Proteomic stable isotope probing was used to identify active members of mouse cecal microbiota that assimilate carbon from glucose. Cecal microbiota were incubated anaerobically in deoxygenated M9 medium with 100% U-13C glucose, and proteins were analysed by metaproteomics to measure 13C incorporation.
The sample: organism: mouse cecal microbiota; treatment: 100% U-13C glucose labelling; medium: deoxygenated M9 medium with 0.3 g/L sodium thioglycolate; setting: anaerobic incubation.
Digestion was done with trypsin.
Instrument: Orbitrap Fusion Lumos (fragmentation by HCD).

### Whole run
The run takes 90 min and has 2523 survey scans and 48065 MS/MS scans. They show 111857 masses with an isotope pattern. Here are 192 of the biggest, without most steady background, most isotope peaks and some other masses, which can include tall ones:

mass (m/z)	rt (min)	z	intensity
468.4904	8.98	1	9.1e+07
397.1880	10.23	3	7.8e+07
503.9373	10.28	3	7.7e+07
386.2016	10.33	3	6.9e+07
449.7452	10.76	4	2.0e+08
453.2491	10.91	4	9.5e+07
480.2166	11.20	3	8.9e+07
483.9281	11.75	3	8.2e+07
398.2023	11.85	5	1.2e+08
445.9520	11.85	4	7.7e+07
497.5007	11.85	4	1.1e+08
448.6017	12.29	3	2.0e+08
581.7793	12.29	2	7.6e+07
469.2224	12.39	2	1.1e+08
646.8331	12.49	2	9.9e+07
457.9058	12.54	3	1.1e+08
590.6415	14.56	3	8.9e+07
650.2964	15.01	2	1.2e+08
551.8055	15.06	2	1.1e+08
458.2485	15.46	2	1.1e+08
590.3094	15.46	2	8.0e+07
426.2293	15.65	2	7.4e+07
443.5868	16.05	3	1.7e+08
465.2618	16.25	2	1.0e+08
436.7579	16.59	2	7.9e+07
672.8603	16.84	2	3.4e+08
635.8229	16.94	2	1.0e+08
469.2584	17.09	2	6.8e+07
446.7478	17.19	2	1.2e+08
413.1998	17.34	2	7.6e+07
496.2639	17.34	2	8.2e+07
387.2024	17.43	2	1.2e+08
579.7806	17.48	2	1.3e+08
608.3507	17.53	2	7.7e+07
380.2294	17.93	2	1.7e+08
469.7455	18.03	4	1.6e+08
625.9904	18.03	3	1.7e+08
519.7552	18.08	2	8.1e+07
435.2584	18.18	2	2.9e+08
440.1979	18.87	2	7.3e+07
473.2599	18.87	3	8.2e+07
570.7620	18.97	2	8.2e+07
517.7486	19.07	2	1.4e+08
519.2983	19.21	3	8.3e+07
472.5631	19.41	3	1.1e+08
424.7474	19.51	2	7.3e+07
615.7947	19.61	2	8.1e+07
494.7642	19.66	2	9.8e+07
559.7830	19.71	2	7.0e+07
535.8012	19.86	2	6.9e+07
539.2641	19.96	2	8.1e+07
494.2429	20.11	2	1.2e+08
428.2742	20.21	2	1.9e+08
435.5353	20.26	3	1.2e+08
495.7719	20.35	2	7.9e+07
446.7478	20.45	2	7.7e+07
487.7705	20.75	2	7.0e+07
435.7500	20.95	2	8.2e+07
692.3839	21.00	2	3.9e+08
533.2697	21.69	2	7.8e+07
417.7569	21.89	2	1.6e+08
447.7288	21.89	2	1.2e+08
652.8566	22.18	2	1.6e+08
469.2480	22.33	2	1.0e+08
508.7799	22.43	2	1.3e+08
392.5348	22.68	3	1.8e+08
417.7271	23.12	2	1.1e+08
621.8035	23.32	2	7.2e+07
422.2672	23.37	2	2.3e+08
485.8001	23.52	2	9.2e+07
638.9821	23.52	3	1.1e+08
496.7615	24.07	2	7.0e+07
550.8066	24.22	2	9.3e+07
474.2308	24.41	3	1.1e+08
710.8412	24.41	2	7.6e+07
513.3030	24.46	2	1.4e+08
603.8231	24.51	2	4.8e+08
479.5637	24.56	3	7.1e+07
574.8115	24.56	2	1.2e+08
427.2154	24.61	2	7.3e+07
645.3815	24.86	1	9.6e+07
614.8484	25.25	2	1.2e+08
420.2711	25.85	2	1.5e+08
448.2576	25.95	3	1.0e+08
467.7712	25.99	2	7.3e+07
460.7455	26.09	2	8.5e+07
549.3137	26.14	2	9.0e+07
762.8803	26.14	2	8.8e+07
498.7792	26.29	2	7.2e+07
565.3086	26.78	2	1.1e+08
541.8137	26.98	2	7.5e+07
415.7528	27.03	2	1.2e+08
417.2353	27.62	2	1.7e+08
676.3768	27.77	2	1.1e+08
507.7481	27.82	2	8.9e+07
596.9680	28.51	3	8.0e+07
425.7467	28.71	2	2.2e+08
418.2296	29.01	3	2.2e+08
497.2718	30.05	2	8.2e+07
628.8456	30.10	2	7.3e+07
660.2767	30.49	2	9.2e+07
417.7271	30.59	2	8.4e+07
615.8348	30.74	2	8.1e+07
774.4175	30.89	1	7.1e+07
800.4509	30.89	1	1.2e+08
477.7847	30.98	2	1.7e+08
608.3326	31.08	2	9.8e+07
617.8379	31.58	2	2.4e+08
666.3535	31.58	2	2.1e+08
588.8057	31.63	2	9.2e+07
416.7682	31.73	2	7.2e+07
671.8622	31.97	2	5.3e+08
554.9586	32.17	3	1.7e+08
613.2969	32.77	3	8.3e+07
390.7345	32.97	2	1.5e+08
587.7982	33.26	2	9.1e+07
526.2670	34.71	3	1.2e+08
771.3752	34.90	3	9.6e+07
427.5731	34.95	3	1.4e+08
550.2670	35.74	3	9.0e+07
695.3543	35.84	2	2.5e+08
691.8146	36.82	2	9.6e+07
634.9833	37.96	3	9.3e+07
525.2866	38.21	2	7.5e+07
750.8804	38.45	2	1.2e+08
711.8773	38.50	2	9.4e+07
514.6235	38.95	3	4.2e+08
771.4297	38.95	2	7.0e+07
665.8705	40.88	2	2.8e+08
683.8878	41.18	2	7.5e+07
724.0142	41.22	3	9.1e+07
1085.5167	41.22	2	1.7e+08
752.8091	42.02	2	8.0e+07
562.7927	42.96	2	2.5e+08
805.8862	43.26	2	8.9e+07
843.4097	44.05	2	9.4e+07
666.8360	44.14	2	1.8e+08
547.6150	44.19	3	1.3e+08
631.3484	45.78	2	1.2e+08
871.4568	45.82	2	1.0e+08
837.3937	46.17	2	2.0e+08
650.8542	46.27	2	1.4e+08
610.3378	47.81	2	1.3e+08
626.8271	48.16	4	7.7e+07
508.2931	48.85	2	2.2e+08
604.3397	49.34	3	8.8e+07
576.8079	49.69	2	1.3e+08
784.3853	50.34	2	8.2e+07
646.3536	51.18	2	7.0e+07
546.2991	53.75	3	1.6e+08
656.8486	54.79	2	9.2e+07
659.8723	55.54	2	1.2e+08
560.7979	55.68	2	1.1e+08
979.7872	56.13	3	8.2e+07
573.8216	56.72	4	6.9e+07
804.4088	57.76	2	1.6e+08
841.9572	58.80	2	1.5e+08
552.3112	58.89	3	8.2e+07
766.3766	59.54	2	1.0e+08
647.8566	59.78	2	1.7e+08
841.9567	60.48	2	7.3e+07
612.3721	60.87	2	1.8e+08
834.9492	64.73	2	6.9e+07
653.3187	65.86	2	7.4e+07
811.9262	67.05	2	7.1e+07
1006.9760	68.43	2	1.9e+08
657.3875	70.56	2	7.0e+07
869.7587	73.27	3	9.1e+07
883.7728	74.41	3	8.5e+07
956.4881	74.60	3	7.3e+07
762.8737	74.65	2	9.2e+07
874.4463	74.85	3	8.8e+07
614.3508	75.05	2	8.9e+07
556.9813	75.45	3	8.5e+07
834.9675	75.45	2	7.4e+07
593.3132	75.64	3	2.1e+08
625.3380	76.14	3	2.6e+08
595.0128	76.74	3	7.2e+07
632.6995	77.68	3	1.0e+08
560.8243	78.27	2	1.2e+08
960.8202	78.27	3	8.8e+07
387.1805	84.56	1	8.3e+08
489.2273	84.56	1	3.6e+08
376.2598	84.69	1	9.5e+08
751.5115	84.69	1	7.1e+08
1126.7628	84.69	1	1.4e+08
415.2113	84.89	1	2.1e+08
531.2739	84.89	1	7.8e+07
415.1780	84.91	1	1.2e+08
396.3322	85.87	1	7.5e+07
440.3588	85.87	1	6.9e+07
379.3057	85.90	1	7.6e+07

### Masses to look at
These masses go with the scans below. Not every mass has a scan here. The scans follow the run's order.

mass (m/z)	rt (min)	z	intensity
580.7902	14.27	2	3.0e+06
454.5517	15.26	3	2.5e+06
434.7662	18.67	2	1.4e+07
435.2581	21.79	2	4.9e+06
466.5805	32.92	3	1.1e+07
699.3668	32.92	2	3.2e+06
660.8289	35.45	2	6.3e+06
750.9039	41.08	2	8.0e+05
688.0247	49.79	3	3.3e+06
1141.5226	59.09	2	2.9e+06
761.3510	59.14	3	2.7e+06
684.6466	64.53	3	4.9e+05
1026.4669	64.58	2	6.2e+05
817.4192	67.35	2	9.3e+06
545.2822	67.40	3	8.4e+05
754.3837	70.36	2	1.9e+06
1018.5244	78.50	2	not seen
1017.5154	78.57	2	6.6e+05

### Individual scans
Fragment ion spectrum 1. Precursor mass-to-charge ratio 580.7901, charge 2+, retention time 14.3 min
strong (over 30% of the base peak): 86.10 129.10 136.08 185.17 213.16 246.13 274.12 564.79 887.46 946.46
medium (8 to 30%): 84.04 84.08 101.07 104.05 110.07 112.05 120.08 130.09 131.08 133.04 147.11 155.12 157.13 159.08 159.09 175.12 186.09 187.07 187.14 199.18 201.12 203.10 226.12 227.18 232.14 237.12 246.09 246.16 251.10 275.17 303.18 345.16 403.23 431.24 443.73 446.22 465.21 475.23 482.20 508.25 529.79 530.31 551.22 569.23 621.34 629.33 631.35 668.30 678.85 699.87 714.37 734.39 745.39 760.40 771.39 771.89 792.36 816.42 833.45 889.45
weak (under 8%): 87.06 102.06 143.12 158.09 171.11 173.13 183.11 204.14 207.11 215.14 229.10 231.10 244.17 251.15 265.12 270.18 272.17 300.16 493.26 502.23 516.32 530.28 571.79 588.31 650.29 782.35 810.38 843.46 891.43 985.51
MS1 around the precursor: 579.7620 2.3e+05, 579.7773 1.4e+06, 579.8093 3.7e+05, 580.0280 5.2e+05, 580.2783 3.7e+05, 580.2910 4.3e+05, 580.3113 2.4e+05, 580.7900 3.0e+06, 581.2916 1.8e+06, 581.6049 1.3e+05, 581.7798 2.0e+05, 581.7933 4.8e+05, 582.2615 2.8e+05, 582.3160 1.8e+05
Best match: C(cam)LAANDIQGAK
Match confidence: high
Interpreted peaks: 246.13 a2, 86.10 imm L/I, 887.46 y9, 129.10 y1-H2O, 274.12 b2, 816.42 y8, 345.16 b3, 147.11 y1, 745.39 y7, 84.08 imm K-NH3, 84.04 imm Q-NH3, 133.04 a1, 201.12 y2-NH3, 275.17 y3, 101.07 imm Q, 403.23 y4, 130.09 y1-NH3, 87.06 imm N, 571.79 p-H2O++, 516.32 y5

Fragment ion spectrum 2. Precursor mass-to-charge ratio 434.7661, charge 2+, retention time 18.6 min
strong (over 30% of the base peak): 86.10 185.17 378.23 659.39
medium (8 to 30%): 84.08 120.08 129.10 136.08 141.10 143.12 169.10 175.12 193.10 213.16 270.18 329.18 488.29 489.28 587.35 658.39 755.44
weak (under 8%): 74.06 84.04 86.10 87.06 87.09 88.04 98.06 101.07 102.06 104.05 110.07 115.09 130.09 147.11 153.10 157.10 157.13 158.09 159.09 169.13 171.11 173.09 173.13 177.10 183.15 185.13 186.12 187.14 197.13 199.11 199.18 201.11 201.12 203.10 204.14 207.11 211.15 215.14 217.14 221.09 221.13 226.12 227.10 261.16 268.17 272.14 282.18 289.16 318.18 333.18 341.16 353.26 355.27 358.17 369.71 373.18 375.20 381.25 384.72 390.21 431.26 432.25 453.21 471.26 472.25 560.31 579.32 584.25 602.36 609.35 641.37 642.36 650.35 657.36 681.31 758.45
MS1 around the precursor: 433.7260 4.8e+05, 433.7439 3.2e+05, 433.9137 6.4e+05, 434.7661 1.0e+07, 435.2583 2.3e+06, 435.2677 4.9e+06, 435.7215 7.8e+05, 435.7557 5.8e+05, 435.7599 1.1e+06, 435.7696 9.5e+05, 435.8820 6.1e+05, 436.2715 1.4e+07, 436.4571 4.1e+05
Best match: IPAVLNGGK
Match confidence: high
Interpreted peaks: 86.10 imm L/I, 378.23 y8++, 658.39 y7, 587.35 y6, 129.10 y1-H2O, 84.08 imm K-NH3, 755.44 y8, 488.29 y5, 147.11 y1, 183.15 a2, 375.20 y4, 268.17 PAV internal, 261.16 y3, 130.09 y1-NH3, 211.15 b2, 204.14 y2, 87.06 imm N, 641.37 y7-NH3, 282.18 b3, 369.71 y8-NH3++, 381.25 b4, 186.12 y2-H2O, 353.26 a4, 358.17 y4-NH3, 471.26 y5-NH3

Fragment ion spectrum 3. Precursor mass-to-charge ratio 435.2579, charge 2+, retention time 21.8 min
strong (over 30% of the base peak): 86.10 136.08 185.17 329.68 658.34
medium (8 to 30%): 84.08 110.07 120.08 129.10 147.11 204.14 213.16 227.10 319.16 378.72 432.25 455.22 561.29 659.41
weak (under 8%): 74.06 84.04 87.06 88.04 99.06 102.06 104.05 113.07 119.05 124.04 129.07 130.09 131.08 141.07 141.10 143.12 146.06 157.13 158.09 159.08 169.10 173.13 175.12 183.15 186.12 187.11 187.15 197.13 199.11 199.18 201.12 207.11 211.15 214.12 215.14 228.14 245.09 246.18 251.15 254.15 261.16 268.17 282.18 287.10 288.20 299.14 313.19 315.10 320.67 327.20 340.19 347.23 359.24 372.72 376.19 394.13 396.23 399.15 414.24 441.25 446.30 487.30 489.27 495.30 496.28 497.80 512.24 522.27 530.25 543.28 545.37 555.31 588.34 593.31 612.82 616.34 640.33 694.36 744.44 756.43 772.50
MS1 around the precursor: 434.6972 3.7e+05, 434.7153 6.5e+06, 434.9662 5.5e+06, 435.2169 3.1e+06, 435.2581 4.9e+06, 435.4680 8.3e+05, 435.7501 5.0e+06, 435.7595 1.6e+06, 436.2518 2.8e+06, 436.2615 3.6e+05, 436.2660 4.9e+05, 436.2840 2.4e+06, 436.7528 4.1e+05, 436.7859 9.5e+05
Against scan 2, this peptide measures about 0.98 Da heavier. The peaks in common include scan 2's b2, b3, y1, y2 and y3. Shifted by that mass, divided by the ion's charge: that scan's y4 to 376.19, y5 to 489.27, y6 to 588.34, y8 to 756.43, y8++ to 378.72.
Best match: IPAVLN(deam)GGK
Match confidence: high
Interpreted peaks: 86.10 imm L/I, 204.14 y2, 378.72 y8++, 129.10 y1-H2O, 84.08 imm K-NH3, 147.11 y1, 186.12 y2-H2O, 588.34 y6, 130.09 y1-NH3, 756.43 y8, 261.16 y3, 183.15 a2, 489.27 y5, 211.15 b2, 268.17 PAV internal, 282.18 b3, 376.19 y4, 496.28 PAVLN(deam) internal, 187.11 y2-NH3

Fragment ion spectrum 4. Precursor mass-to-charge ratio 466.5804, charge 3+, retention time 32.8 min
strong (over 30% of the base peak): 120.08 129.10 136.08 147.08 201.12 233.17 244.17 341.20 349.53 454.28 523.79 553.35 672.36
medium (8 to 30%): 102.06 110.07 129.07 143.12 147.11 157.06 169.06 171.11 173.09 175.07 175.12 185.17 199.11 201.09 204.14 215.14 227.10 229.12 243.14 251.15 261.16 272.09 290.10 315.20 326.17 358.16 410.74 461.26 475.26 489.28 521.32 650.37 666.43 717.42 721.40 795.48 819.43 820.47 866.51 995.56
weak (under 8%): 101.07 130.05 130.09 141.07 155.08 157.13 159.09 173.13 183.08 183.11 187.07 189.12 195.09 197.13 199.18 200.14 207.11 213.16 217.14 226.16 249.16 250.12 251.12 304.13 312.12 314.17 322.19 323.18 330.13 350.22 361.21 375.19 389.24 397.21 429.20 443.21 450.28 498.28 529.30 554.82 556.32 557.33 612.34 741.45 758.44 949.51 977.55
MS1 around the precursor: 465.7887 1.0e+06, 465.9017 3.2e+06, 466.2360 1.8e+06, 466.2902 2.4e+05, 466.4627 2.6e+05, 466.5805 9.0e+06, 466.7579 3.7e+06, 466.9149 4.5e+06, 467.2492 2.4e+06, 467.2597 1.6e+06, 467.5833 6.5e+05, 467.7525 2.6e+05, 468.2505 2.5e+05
Best match: SSDIEAELVIHGK
Match confidence: high
Interpreted peaks: 341.20 y3, 147.08 a2, 454.28 y4, 129.10 y1-H2O, 553.35 y5, 102.06 imm E, 666.43 y6, 866.51 y8, 175.07 b2, 290.10 b3, 272.09 b3-H2O, 995.56 y9, 204.14 y2, 358.16 DIE internal, 110.07 imm H, 795.48 y7, 147.11 y1, 157.06 b2-H2O, 489.28 y9-H2O++, 130.09 y1-NH3, 429.20 DIEA internal, 314.17 IEA internal, 350.22 VIH internal, 443.21 IEAE internal, 389.24 y7-H2O++, 498.28 y9++, 977.55 y9-H2O, 323.18 y3-H2O, 312.12 EAE-H2O internal, 330.13 EAE internal, 554.82 y10++, 612.34 y11++
Probable co-eluting peptide: EGYPEVAEAFKR/3 at m/z 465.90, with 175.12 y1, 187.07 b2, 450.28 y3, 521.32 y4, 650.37 y5, 721.40 y6, 820.47 y7, 949.51 y8

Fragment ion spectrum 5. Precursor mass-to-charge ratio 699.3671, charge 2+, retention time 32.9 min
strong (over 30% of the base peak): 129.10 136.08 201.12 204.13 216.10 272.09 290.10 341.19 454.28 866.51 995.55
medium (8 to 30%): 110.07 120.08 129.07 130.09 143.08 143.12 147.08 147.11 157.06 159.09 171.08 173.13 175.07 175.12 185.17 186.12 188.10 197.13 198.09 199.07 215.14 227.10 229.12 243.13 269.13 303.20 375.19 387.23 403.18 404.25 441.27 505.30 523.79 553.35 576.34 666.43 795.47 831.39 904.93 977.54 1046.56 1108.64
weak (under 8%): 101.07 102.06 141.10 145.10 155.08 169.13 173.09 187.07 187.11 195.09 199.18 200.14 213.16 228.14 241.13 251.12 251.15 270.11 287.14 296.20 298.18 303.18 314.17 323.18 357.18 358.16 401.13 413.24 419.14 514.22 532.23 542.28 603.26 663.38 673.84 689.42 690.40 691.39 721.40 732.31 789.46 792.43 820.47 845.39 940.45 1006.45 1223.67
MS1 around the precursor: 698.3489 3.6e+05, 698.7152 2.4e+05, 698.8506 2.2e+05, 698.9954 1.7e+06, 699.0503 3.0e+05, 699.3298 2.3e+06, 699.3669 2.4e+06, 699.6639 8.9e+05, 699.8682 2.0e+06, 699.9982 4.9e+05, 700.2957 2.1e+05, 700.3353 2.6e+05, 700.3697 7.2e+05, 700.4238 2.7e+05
Same neutral mass as scan 4, in a different charge state and at about the same time. The peaks in common include that scan's y2, y3, y4, y5, y6, y7, y8 and y9.
Best match: SSDIEAELVIHGK
Match confidence: high
Interpreted peaks: 290.10 b3, 341.19 y3, 995.55 y9, 866.51 y8, 272.09 b3-H2O, 204.13 y2, 201.12 DI-CO internal, 454.28 y4, 129.10 y1-H2O, 375.19 a4, 795.47 y7, 666.43 y6, 553.35 y5, 110.07 imm H, 229.12 DI internal, 147.11 y1, 403.18 b4, 147.08 a2, 157.06 b2-H2O, 175.07 b2, 243.13 IE internal, 977.54 y9-H2O, 186.12 y2-H2O, 215.14 IE-CO internal, 1108.64 y10, 130.09 y1-NH3, 185.17 LV-CO internal, 358.16 DIE internal, 213.16 LV internal, 323.18 y3-H2O, 532.23 b5, 251.15 IH internal, 413.24 AELV internal, 732.31 b7, 603.26 b6, 195.09 HG internal, 102.06 imm E, 314.17 IEA internal, 845.39 b8, 514.22 b5-H2O, 1223.67 y11, 187.11 y2-NH3
Probable co-eluting peptide: NTAFGEEHQNDYLATTVGK/3 at m/z 699.00, with 216.10 b2, 287.14 b3, 303.20 y3, 404.25 y4, 505.30 y5, 576.34 y6, 689.42 y7

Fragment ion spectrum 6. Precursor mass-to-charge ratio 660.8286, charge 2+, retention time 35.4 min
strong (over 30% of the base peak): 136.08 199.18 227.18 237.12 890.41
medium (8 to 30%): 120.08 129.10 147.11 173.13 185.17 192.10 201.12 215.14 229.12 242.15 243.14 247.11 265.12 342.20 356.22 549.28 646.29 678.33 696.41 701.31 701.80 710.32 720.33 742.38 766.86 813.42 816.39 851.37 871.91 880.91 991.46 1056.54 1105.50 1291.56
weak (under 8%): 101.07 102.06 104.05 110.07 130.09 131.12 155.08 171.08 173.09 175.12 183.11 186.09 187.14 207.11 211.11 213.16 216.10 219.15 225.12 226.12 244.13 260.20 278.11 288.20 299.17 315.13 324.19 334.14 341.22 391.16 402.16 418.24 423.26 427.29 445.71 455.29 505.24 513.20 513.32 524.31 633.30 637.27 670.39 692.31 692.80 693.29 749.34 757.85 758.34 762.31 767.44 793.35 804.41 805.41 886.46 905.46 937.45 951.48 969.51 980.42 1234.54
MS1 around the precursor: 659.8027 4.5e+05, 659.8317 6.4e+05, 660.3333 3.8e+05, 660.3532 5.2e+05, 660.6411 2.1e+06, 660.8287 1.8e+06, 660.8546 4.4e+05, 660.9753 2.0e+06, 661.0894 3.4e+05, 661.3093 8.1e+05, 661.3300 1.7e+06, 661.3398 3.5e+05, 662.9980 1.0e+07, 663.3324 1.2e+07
Best match: YTSGVASMTYLK
Match confidence: high
Interpreted peaks: 136.08 imm Y, 237.12 a2, 813.42 y7, 129.10 y1-H2O, 1056.54 y10, 265.12 b2, 147.11 y1, 742.38 y6, 247.11 b2-H2O, 969.51 y9, 130.09 y1-NH3, 524.31 y4, 423.26 y3, 104.05 imm M, 260.20 y2, 334.14 b3-H2O, 391.16 b4-H2O

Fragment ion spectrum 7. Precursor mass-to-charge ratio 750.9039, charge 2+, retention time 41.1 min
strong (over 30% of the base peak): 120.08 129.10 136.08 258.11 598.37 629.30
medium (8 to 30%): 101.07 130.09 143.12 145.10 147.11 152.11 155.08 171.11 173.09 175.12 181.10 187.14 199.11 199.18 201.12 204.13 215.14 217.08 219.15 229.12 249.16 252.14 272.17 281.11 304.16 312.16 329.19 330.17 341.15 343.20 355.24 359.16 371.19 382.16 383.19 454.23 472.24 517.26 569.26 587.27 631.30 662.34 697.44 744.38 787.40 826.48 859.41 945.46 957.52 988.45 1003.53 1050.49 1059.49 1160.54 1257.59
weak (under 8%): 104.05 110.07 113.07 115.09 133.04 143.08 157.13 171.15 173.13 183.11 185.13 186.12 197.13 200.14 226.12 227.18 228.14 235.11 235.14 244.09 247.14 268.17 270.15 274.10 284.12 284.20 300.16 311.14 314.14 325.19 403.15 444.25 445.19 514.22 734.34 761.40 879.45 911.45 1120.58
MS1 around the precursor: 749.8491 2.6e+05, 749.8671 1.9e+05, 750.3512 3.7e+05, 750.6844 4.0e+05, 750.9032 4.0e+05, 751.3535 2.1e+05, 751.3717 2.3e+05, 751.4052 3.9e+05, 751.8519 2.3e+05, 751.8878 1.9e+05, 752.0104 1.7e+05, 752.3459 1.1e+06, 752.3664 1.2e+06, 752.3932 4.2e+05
Best match: no peptide assigned

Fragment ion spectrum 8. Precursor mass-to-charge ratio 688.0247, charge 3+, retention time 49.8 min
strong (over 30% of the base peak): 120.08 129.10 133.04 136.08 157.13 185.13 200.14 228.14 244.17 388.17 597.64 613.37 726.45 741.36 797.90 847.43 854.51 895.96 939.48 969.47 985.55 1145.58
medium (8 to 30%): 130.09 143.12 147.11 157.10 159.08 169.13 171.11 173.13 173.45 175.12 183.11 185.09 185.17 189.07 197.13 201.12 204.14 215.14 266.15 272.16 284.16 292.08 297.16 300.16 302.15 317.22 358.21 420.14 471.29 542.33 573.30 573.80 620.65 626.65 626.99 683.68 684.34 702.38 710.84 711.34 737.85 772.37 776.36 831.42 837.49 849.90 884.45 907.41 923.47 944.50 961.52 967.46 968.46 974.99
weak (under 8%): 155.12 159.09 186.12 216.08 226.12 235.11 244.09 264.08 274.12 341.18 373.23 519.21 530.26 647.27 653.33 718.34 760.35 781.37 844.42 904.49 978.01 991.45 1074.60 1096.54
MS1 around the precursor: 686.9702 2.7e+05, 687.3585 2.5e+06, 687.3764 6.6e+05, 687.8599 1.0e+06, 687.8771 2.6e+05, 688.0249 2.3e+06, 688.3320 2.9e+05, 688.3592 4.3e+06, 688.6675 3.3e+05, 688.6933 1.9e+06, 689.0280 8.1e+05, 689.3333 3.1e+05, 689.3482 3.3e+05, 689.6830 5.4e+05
Best match: unidentified
Seems to contain ions of: NLC(cam)MQIAALNPK/2 at m/z 686.86, with 147.11 y1, 228.14 b2, 244.17 y2, 358.21 y3, 388.17 b3, 471.29 y4, 519.21 b4, 542.33 y5, 613.37 y6, 647.27 b5, 726.45 y7, 760.35 b6, 854.51 y8, 985.55 y9, 1145.58 y10

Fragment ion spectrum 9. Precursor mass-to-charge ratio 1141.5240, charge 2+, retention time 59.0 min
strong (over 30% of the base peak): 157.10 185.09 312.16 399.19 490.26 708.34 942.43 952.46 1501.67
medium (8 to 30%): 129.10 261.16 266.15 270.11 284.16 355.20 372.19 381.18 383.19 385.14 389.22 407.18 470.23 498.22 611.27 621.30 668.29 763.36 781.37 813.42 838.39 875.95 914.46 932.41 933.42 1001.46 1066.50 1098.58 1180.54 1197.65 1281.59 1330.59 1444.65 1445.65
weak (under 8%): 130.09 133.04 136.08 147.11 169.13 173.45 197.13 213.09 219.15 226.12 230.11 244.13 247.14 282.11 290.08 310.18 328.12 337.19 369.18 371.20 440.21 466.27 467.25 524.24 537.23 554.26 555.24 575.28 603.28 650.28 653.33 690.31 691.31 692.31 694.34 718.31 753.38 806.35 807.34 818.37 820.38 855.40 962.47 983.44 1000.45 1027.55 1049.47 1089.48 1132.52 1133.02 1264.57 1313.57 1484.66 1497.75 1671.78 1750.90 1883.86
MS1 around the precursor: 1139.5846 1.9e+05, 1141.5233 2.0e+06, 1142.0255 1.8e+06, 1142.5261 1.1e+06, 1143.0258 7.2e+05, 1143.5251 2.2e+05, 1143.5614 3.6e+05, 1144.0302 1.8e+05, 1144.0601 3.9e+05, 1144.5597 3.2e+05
Best match: SPVDPDGLGYTNNPFSMTQNK
Match confidence: high
Interpreted peaks: 399.19 b4, 952.46 y8, 490.26 y4, 708.34 y6, 157.10 a2, 312.16 PVD internal, 942.43 y17++, 185.09 b2, 1501.67 y13, 261.16 y2, 781.37 b8, 1281.59 y11, 284.16 b3, 621.30 y5, 1066.50 y9, 266.15 b3-H2O, 1180.54 y10, 270.11 PDG internal, 611.27 b6, 389.22 y3, 129.10 y1-H2O, 372.19 y3-NH3, 383.19 PDGL internal, 1001.46 b10, 668.29 b7, 385.14 DPDG internal, 763.36 b8-H2O, 1445.65 y12 M+1, 1330.59 b13, 838.39 b9, 1444.65 y12, 381.18 b4-H2O, 147.11 y1, 213.09 DP internal, 603.28 PDGLGY internal, 753.38 a8, 1133.02 p-NH3++, 855.40 y7, 371.20 y3-H2O, 328.12 DPD internal, 1671.78 y15, 169.13 PV-CO internal, 230.11 TQ internal, 650.28 b7-H2O, 820.38 b9-H2O, 244.13 y2-NH3, 1883.86 y17, 524.24 PVDPD internal, 983.44 b10-H2O, 440.21 PDGLG internal, 1049.47 y19++, 197.13 PV internal, 1313.57 b13-NH3, 1132.52 p-H2O++, 692.31 PFSMTQ internal, 691.31 y6-NH3, 136.08 imm Y, 1484.66 y13-NH3, 1264.57 y11-NH3, 130.09 y1-NH3

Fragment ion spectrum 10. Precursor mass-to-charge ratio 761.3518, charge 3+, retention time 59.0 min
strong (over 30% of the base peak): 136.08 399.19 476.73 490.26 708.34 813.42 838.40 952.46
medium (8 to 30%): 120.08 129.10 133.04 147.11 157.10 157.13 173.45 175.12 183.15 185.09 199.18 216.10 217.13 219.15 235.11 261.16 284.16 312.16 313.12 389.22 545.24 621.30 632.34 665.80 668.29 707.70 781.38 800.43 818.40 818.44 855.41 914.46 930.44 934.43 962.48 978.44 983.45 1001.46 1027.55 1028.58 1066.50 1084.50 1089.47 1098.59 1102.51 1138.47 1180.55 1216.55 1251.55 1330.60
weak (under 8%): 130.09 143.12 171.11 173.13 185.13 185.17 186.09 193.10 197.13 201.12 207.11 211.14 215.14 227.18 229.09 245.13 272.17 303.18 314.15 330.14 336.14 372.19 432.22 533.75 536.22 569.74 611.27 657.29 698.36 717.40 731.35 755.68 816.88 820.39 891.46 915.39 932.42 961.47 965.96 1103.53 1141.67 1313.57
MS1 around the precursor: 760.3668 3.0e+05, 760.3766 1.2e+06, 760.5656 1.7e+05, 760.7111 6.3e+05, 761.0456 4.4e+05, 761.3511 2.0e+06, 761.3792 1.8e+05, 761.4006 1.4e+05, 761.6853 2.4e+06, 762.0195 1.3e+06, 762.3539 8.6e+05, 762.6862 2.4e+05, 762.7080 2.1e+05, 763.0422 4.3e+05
The same neutral mass as scan 9, in a different charge state and at about the same time. Recurring here: that scan's y3, y4, y5, y6, y7, y8, y9 and y10.
Best match: SPVDPDGLGYTNNPFSMTQNK
Match confidence: high
Interpreted peaks: 952.46 y8, 136.08 imm Y, 708.34 y6, 399.19 b4, 476.73 y8++, 838.40 b9, 490.26 y4, 855.41 y7, 129.10 y1-H2O, 781.38 b8, 120.08 imm F, 1001.46 b10, 261.16 y2, 621.30 y5, 157.10 a2, 185.09 b2, 217.13 PF-CO internal, 1066.50 y9, 1330.60 b13, 147.11 y1, 389.22 y3, 284.16 b3, 1102.51 b11, 216.10 TN internal, 1216.55 b12, 312.16 PVD internal, 235.11 FS internal, 983.45 b10-H2O, 1084.50 b11-H2O, 1180.55 y10, 668.29 b7, 1313.57 b13-NH3, 820.39 b9-H2O, 372.19 y3-NH3, 245.13 PF internal, 330.14 TNN internal, 207.11 FS-CO internal, 611.27 b6, 197.13 PV internal, 130.09 y1-NH3, 755.68 p-NH3+++, 229.09 NN internal, 143.12 GL-CO internal, 171.11 GL internal, 533.75 y9++

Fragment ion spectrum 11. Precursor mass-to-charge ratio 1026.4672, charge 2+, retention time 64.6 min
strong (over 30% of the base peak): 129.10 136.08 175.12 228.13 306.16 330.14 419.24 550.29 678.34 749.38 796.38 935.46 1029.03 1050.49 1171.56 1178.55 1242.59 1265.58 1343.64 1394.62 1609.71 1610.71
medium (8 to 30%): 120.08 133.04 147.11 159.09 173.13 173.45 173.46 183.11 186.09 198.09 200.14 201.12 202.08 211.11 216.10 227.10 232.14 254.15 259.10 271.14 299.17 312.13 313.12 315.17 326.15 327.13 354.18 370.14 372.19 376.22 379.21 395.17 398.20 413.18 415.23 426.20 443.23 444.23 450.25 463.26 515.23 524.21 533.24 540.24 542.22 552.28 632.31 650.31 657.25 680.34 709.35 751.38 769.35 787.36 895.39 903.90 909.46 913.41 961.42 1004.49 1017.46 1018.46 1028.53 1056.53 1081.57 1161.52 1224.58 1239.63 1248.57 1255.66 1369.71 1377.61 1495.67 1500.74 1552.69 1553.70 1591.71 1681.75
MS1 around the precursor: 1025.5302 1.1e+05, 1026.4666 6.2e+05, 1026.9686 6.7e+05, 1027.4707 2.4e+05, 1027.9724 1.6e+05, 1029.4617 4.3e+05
Best match: INSGAGGTESQDWAQMLMR
Match confidence: high
Interpreted peaks: 1265.58 y10, 935.46 y7, 749.38 y6, 175.12 y1, 1050.49 y8, 228.13 b2, 550.29 y4, 419.24 y3, 306.16 y2, 678.34 y5, 1610.71 y14 M+1, 330.14 NSGA internal, 1394.62 y11, 1609.71 y14, 1178.55 y9, 1553.70 y13 M+1, 202.08 NS internal, 1495.67 y12, 1552.69 y13, 444.23 AQML internal, 216.10 SQ internal, 315.17 b3, 259.10 NSG internal, 354.18 b4-H2O, 200.14 a2, 443.23 b5, 903.90 y17-H2O++, 211.11 b2-NH3, 186.09 GAG internal, 198.09 SQ-H2O internal, 1161.52 y9-NH3, 787.36 b9, 961.42 y18-NH3++, 769.35 b9-H2O, 540.24 b7-NH3, 159.09 imm W, 1591.71 y14-H2O, 1017.46 p-H2O++, 426.20 b5-NH3, 415.23 a5, 372.19 b4

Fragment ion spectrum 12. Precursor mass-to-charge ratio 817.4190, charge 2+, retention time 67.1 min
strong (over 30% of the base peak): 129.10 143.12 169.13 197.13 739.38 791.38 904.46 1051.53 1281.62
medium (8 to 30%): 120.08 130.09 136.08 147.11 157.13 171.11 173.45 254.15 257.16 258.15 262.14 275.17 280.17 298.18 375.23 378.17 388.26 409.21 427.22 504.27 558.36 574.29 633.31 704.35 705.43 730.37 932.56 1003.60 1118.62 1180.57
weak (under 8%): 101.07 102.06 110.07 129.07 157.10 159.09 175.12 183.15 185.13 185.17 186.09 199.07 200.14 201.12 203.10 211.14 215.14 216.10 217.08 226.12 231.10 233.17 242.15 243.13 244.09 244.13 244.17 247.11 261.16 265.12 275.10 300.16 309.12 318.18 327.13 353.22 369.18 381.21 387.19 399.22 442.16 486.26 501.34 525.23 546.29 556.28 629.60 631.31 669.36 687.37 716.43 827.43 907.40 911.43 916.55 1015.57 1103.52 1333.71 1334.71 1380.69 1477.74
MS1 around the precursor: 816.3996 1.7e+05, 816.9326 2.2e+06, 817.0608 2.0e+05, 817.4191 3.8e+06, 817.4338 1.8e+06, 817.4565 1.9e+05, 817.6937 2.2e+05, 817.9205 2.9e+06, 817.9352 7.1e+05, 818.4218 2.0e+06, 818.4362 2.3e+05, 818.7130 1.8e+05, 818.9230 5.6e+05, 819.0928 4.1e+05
Best match: GVPVTEFLSAEELDK
Match confidence: high
Interpreted peaks: 1281.62 y11, 791.38 y7, 129.10 a2, 1051.53 y9, 904.46 y8, 739.38 y13++, 298.18 PVT internal, 427.22 PVTE internal, 1180.57 y10, 147.11 y1, 704.35 y6, 254.15 b3, 120.08 imm F, 730.37 b7, 574.29 PVTEF internal, 262.14 y2, 130.09 y1-NH3, 504.27 y4, 375.23 y3, 280.17 PVT-H2O internal, 378.17 TEF internal, 633.31 y5, 1380.69 y12, 687.37 PVTEFL internal, 102.06 imm E, 1477.74 y13, 353.22 b4, 157.10 b2, 486.26 y4-H2O, 387.19 y7-H2O++, 244.13 y2-H2O
Probable co-eluting peptide: GIESQDANIFGLIQK/2 at m/z 816.93, with 171.11 b2, 275.17 y2, 300.16 b3, 388.26 y3, 501.34 y4, 558.36 y5, 705.43 y6, 932.56 y8, 1003.60 y9, 1118.62 y10, 1333.71 y12

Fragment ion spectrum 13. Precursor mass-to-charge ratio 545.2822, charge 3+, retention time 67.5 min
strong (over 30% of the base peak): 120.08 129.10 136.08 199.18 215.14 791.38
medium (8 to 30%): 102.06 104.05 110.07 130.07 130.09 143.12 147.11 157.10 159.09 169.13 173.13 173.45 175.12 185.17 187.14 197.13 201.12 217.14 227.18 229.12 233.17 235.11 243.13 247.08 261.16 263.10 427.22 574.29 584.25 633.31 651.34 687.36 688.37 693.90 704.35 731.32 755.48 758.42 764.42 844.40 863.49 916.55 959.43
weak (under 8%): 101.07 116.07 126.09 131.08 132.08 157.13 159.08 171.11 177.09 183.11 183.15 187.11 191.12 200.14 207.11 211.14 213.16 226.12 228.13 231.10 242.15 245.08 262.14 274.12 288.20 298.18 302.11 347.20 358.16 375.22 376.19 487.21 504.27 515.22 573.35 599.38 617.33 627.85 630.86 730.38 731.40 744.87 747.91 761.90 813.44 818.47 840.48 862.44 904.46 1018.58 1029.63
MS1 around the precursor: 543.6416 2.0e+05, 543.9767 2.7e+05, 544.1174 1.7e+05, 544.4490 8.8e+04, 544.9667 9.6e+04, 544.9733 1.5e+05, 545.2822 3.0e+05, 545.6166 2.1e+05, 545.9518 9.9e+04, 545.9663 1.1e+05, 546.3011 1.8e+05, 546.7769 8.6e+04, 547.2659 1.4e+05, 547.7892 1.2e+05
The same neutral mass as scan 12, in a different charge state and at about the same time. Shared peaks include that scan's y1, y2, y3, y4, y5, y6, y7 and y8.
Best match: GVPVTEFLSAEELDK
Match confidence: high
Interpreted peaks: 120.08 imm F, 129.10 a2, 791.38 y7, 147.11 y1, 574.29 PVTEF internal, 704.35 y6, 102.06 imm E, 633.31 y5, 130.09 y1-NH3, 427.22 PVTE internal, 157.10 b2, 358.16 ELD internal, 375.22 y3, 504.27 y4, 298.18 PVT internal, 487.21 EELD internal, 730.38 b7, 262.14 y2, 904.46 y8

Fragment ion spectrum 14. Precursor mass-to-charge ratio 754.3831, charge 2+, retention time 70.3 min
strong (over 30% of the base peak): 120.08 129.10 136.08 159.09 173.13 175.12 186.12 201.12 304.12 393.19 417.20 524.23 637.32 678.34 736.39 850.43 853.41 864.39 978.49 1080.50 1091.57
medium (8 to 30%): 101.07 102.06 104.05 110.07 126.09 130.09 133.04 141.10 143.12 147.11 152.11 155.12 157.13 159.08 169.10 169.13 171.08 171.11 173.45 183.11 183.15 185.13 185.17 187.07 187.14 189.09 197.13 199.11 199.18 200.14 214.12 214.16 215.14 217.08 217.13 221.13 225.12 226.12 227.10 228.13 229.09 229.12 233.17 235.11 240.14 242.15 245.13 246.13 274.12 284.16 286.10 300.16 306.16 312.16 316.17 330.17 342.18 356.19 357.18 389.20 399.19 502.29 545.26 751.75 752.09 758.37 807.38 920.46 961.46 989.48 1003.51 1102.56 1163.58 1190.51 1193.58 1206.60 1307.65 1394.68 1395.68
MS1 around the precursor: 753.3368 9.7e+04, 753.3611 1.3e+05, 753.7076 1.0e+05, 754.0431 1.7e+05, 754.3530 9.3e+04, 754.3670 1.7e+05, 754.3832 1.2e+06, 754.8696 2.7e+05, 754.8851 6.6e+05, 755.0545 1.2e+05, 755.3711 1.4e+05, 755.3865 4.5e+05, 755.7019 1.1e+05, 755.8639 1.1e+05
Best match: ISTDLQNVIMSMR
Match confidence: high
Interpreted peaks: 850.43 y7, 637.32 y5, 978.49 y8, 524.23 y4, 201.12 b2, 417.20 b4, 175.12 y1, 393.19 y3, 173.13 a2, 736.39 y6, 304.12 STD internal, 1091.57 y9, 1206.60 y10, 284.16 b3-H2O, 961.46 y8-NH3, 183.11 b2-H2O, 1307.65 y11, 312.16 TDL-H2O internal, 399.19 b4-H2O, 306.16 y2, 286.10 STD-H2O internal, 104.05 imm M, 330.17 TDL internal, 342.18 QNV internal, 1395.68 y12 M+1, 1394.68 y12, 101.07 imm Q, 389.20 a4, 356.19 LQN internal, 357.18 DLQ internal

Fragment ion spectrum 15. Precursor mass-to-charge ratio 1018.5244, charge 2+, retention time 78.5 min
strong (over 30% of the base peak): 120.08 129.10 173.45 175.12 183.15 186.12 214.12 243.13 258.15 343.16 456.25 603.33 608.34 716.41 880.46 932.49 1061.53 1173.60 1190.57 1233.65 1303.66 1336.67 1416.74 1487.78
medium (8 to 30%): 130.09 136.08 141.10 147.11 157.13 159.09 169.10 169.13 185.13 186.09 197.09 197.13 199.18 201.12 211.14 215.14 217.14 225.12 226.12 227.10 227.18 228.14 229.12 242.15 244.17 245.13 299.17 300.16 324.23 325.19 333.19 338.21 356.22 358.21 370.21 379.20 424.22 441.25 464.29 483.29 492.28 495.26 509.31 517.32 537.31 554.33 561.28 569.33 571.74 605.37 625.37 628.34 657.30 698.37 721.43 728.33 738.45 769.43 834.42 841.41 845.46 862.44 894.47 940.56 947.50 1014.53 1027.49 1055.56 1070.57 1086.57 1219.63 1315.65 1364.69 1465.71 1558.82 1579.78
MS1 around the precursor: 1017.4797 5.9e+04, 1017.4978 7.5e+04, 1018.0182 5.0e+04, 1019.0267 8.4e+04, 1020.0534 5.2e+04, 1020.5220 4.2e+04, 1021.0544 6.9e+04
Best match: NVELLEYPELGMEAIWK selected as M+2
Match confidence: high
Interpreted peaks: 343.16 b3, 1173.60 y10, 214.12 b2, 186.12 a2, 456.25 b4, 1336.67 y11, 129.10 y1-H2O, 136.08 imm Y, 333.19 y2, 147.11 y1, 159.09 imm W, 834.42 y7, 1465.71 y12, 517.32 y4, 628.34 y5-H2O, 569.33 b5, 657.30 PELGME internal, 130.09 y1-NH3, 338.21 ELL-H2O internal, 300.16 ELG internal, 197.09 b2-NH3, 356.22 ELL internal, 947.50 y8, 698.37 b6

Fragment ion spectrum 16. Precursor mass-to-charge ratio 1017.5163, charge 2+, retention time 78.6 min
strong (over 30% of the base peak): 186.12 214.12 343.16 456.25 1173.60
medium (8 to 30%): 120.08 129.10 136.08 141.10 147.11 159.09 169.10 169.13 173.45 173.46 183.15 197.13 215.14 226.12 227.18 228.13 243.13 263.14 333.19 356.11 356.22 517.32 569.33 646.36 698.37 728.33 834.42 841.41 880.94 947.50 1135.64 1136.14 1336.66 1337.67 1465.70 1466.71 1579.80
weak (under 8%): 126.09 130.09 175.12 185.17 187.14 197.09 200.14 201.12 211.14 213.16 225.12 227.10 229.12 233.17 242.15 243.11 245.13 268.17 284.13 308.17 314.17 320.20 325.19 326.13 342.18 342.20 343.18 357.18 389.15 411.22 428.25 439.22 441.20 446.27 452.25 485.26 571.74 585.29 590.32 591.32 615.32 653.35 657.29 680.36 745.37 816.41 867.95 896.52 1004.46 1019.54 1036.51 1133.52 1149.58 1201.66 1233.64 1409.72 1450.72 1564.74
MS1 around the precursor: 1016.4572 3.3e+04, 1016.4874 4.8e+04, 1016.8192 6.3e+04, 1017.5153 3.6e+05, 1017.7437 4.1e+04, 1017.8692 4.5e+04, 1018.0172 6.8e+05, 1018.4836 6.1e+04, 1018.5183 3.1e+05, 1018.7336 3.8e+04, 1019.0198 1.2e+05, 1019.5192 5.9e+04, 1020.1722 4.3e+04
Best match: NVELLEYPELGMEAIWK
Match confidence: high
Interpreted peaks: 1173.60 y10, 343.16 b3, 214.12 b2, 186.12 a2, 456.25 b4, 1337.67 y11 M+1, 243.13 EL internal, 1336.66 y11, 333.19 y2, 136.08 imm Y, 1466.71 y12 M+1, 1465.70 y12, 569.33 b5, 356.22 ELL internal, 129.10 y1-H2O, 215.14 EL-CO internal, 147.11 y1, 698.37 b6, 834.42 y7, 159.09 imm W, 517.32 y4, 646.36 y5, 227.18 LL internal, 947.50 y8, 389.15 GMEA internal, 439.22 b4-NH3, 428.25 a4, 227.10 PE internal, 446.27 y3, 680.36 b6-H2O, 229.12 VE internal, 314.17 EAI internal, 657.29 PELGME internal, 130.09 y1-NH3, 485.26 ELLE internal, 201.12 VE-CO internal, 342.20 VEL internal, 326.13 b3-NH3, 816.41 y7-H2O, 197.09 b2-NH3, 225.12 EL-H2O internal

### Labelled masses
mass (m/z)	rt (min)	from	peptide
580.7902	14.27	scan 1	C(cam)LAANDIQGAK
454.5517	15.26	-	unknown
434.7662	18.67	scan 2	IPAVLNGGK
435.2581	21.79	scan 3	IPAVLN(deam)GGK
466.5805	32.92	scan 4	SSDIEAELVIHGK
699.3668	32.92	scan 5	SSDIEAELVIHGK
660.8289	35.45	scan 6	YTSGVASMTYLK
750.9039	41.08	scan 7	unknown
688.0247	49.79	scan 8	unknown
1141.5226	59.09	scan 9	SPVDPDGLGYTNNPFSMTQNK
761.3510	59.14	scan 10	SPVDPDGLGYTNNPFSMTQNK
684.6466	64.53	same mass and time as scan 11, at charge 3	INSGAGGTESQDWAQMLMR
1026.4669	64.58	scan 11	INSGAGGTESQDWAQMLMR
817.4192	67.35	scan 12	GVPVTEFLSAEELDK
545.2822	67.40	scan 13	GVPVTEFLSAEELDK
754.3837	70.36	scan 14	ISTDLQNVIMSMR
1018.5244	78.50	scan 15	NVELLEYPELGMEAIWK selected as M+2
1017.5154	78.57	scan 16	NVELLEYPELGMEAIWK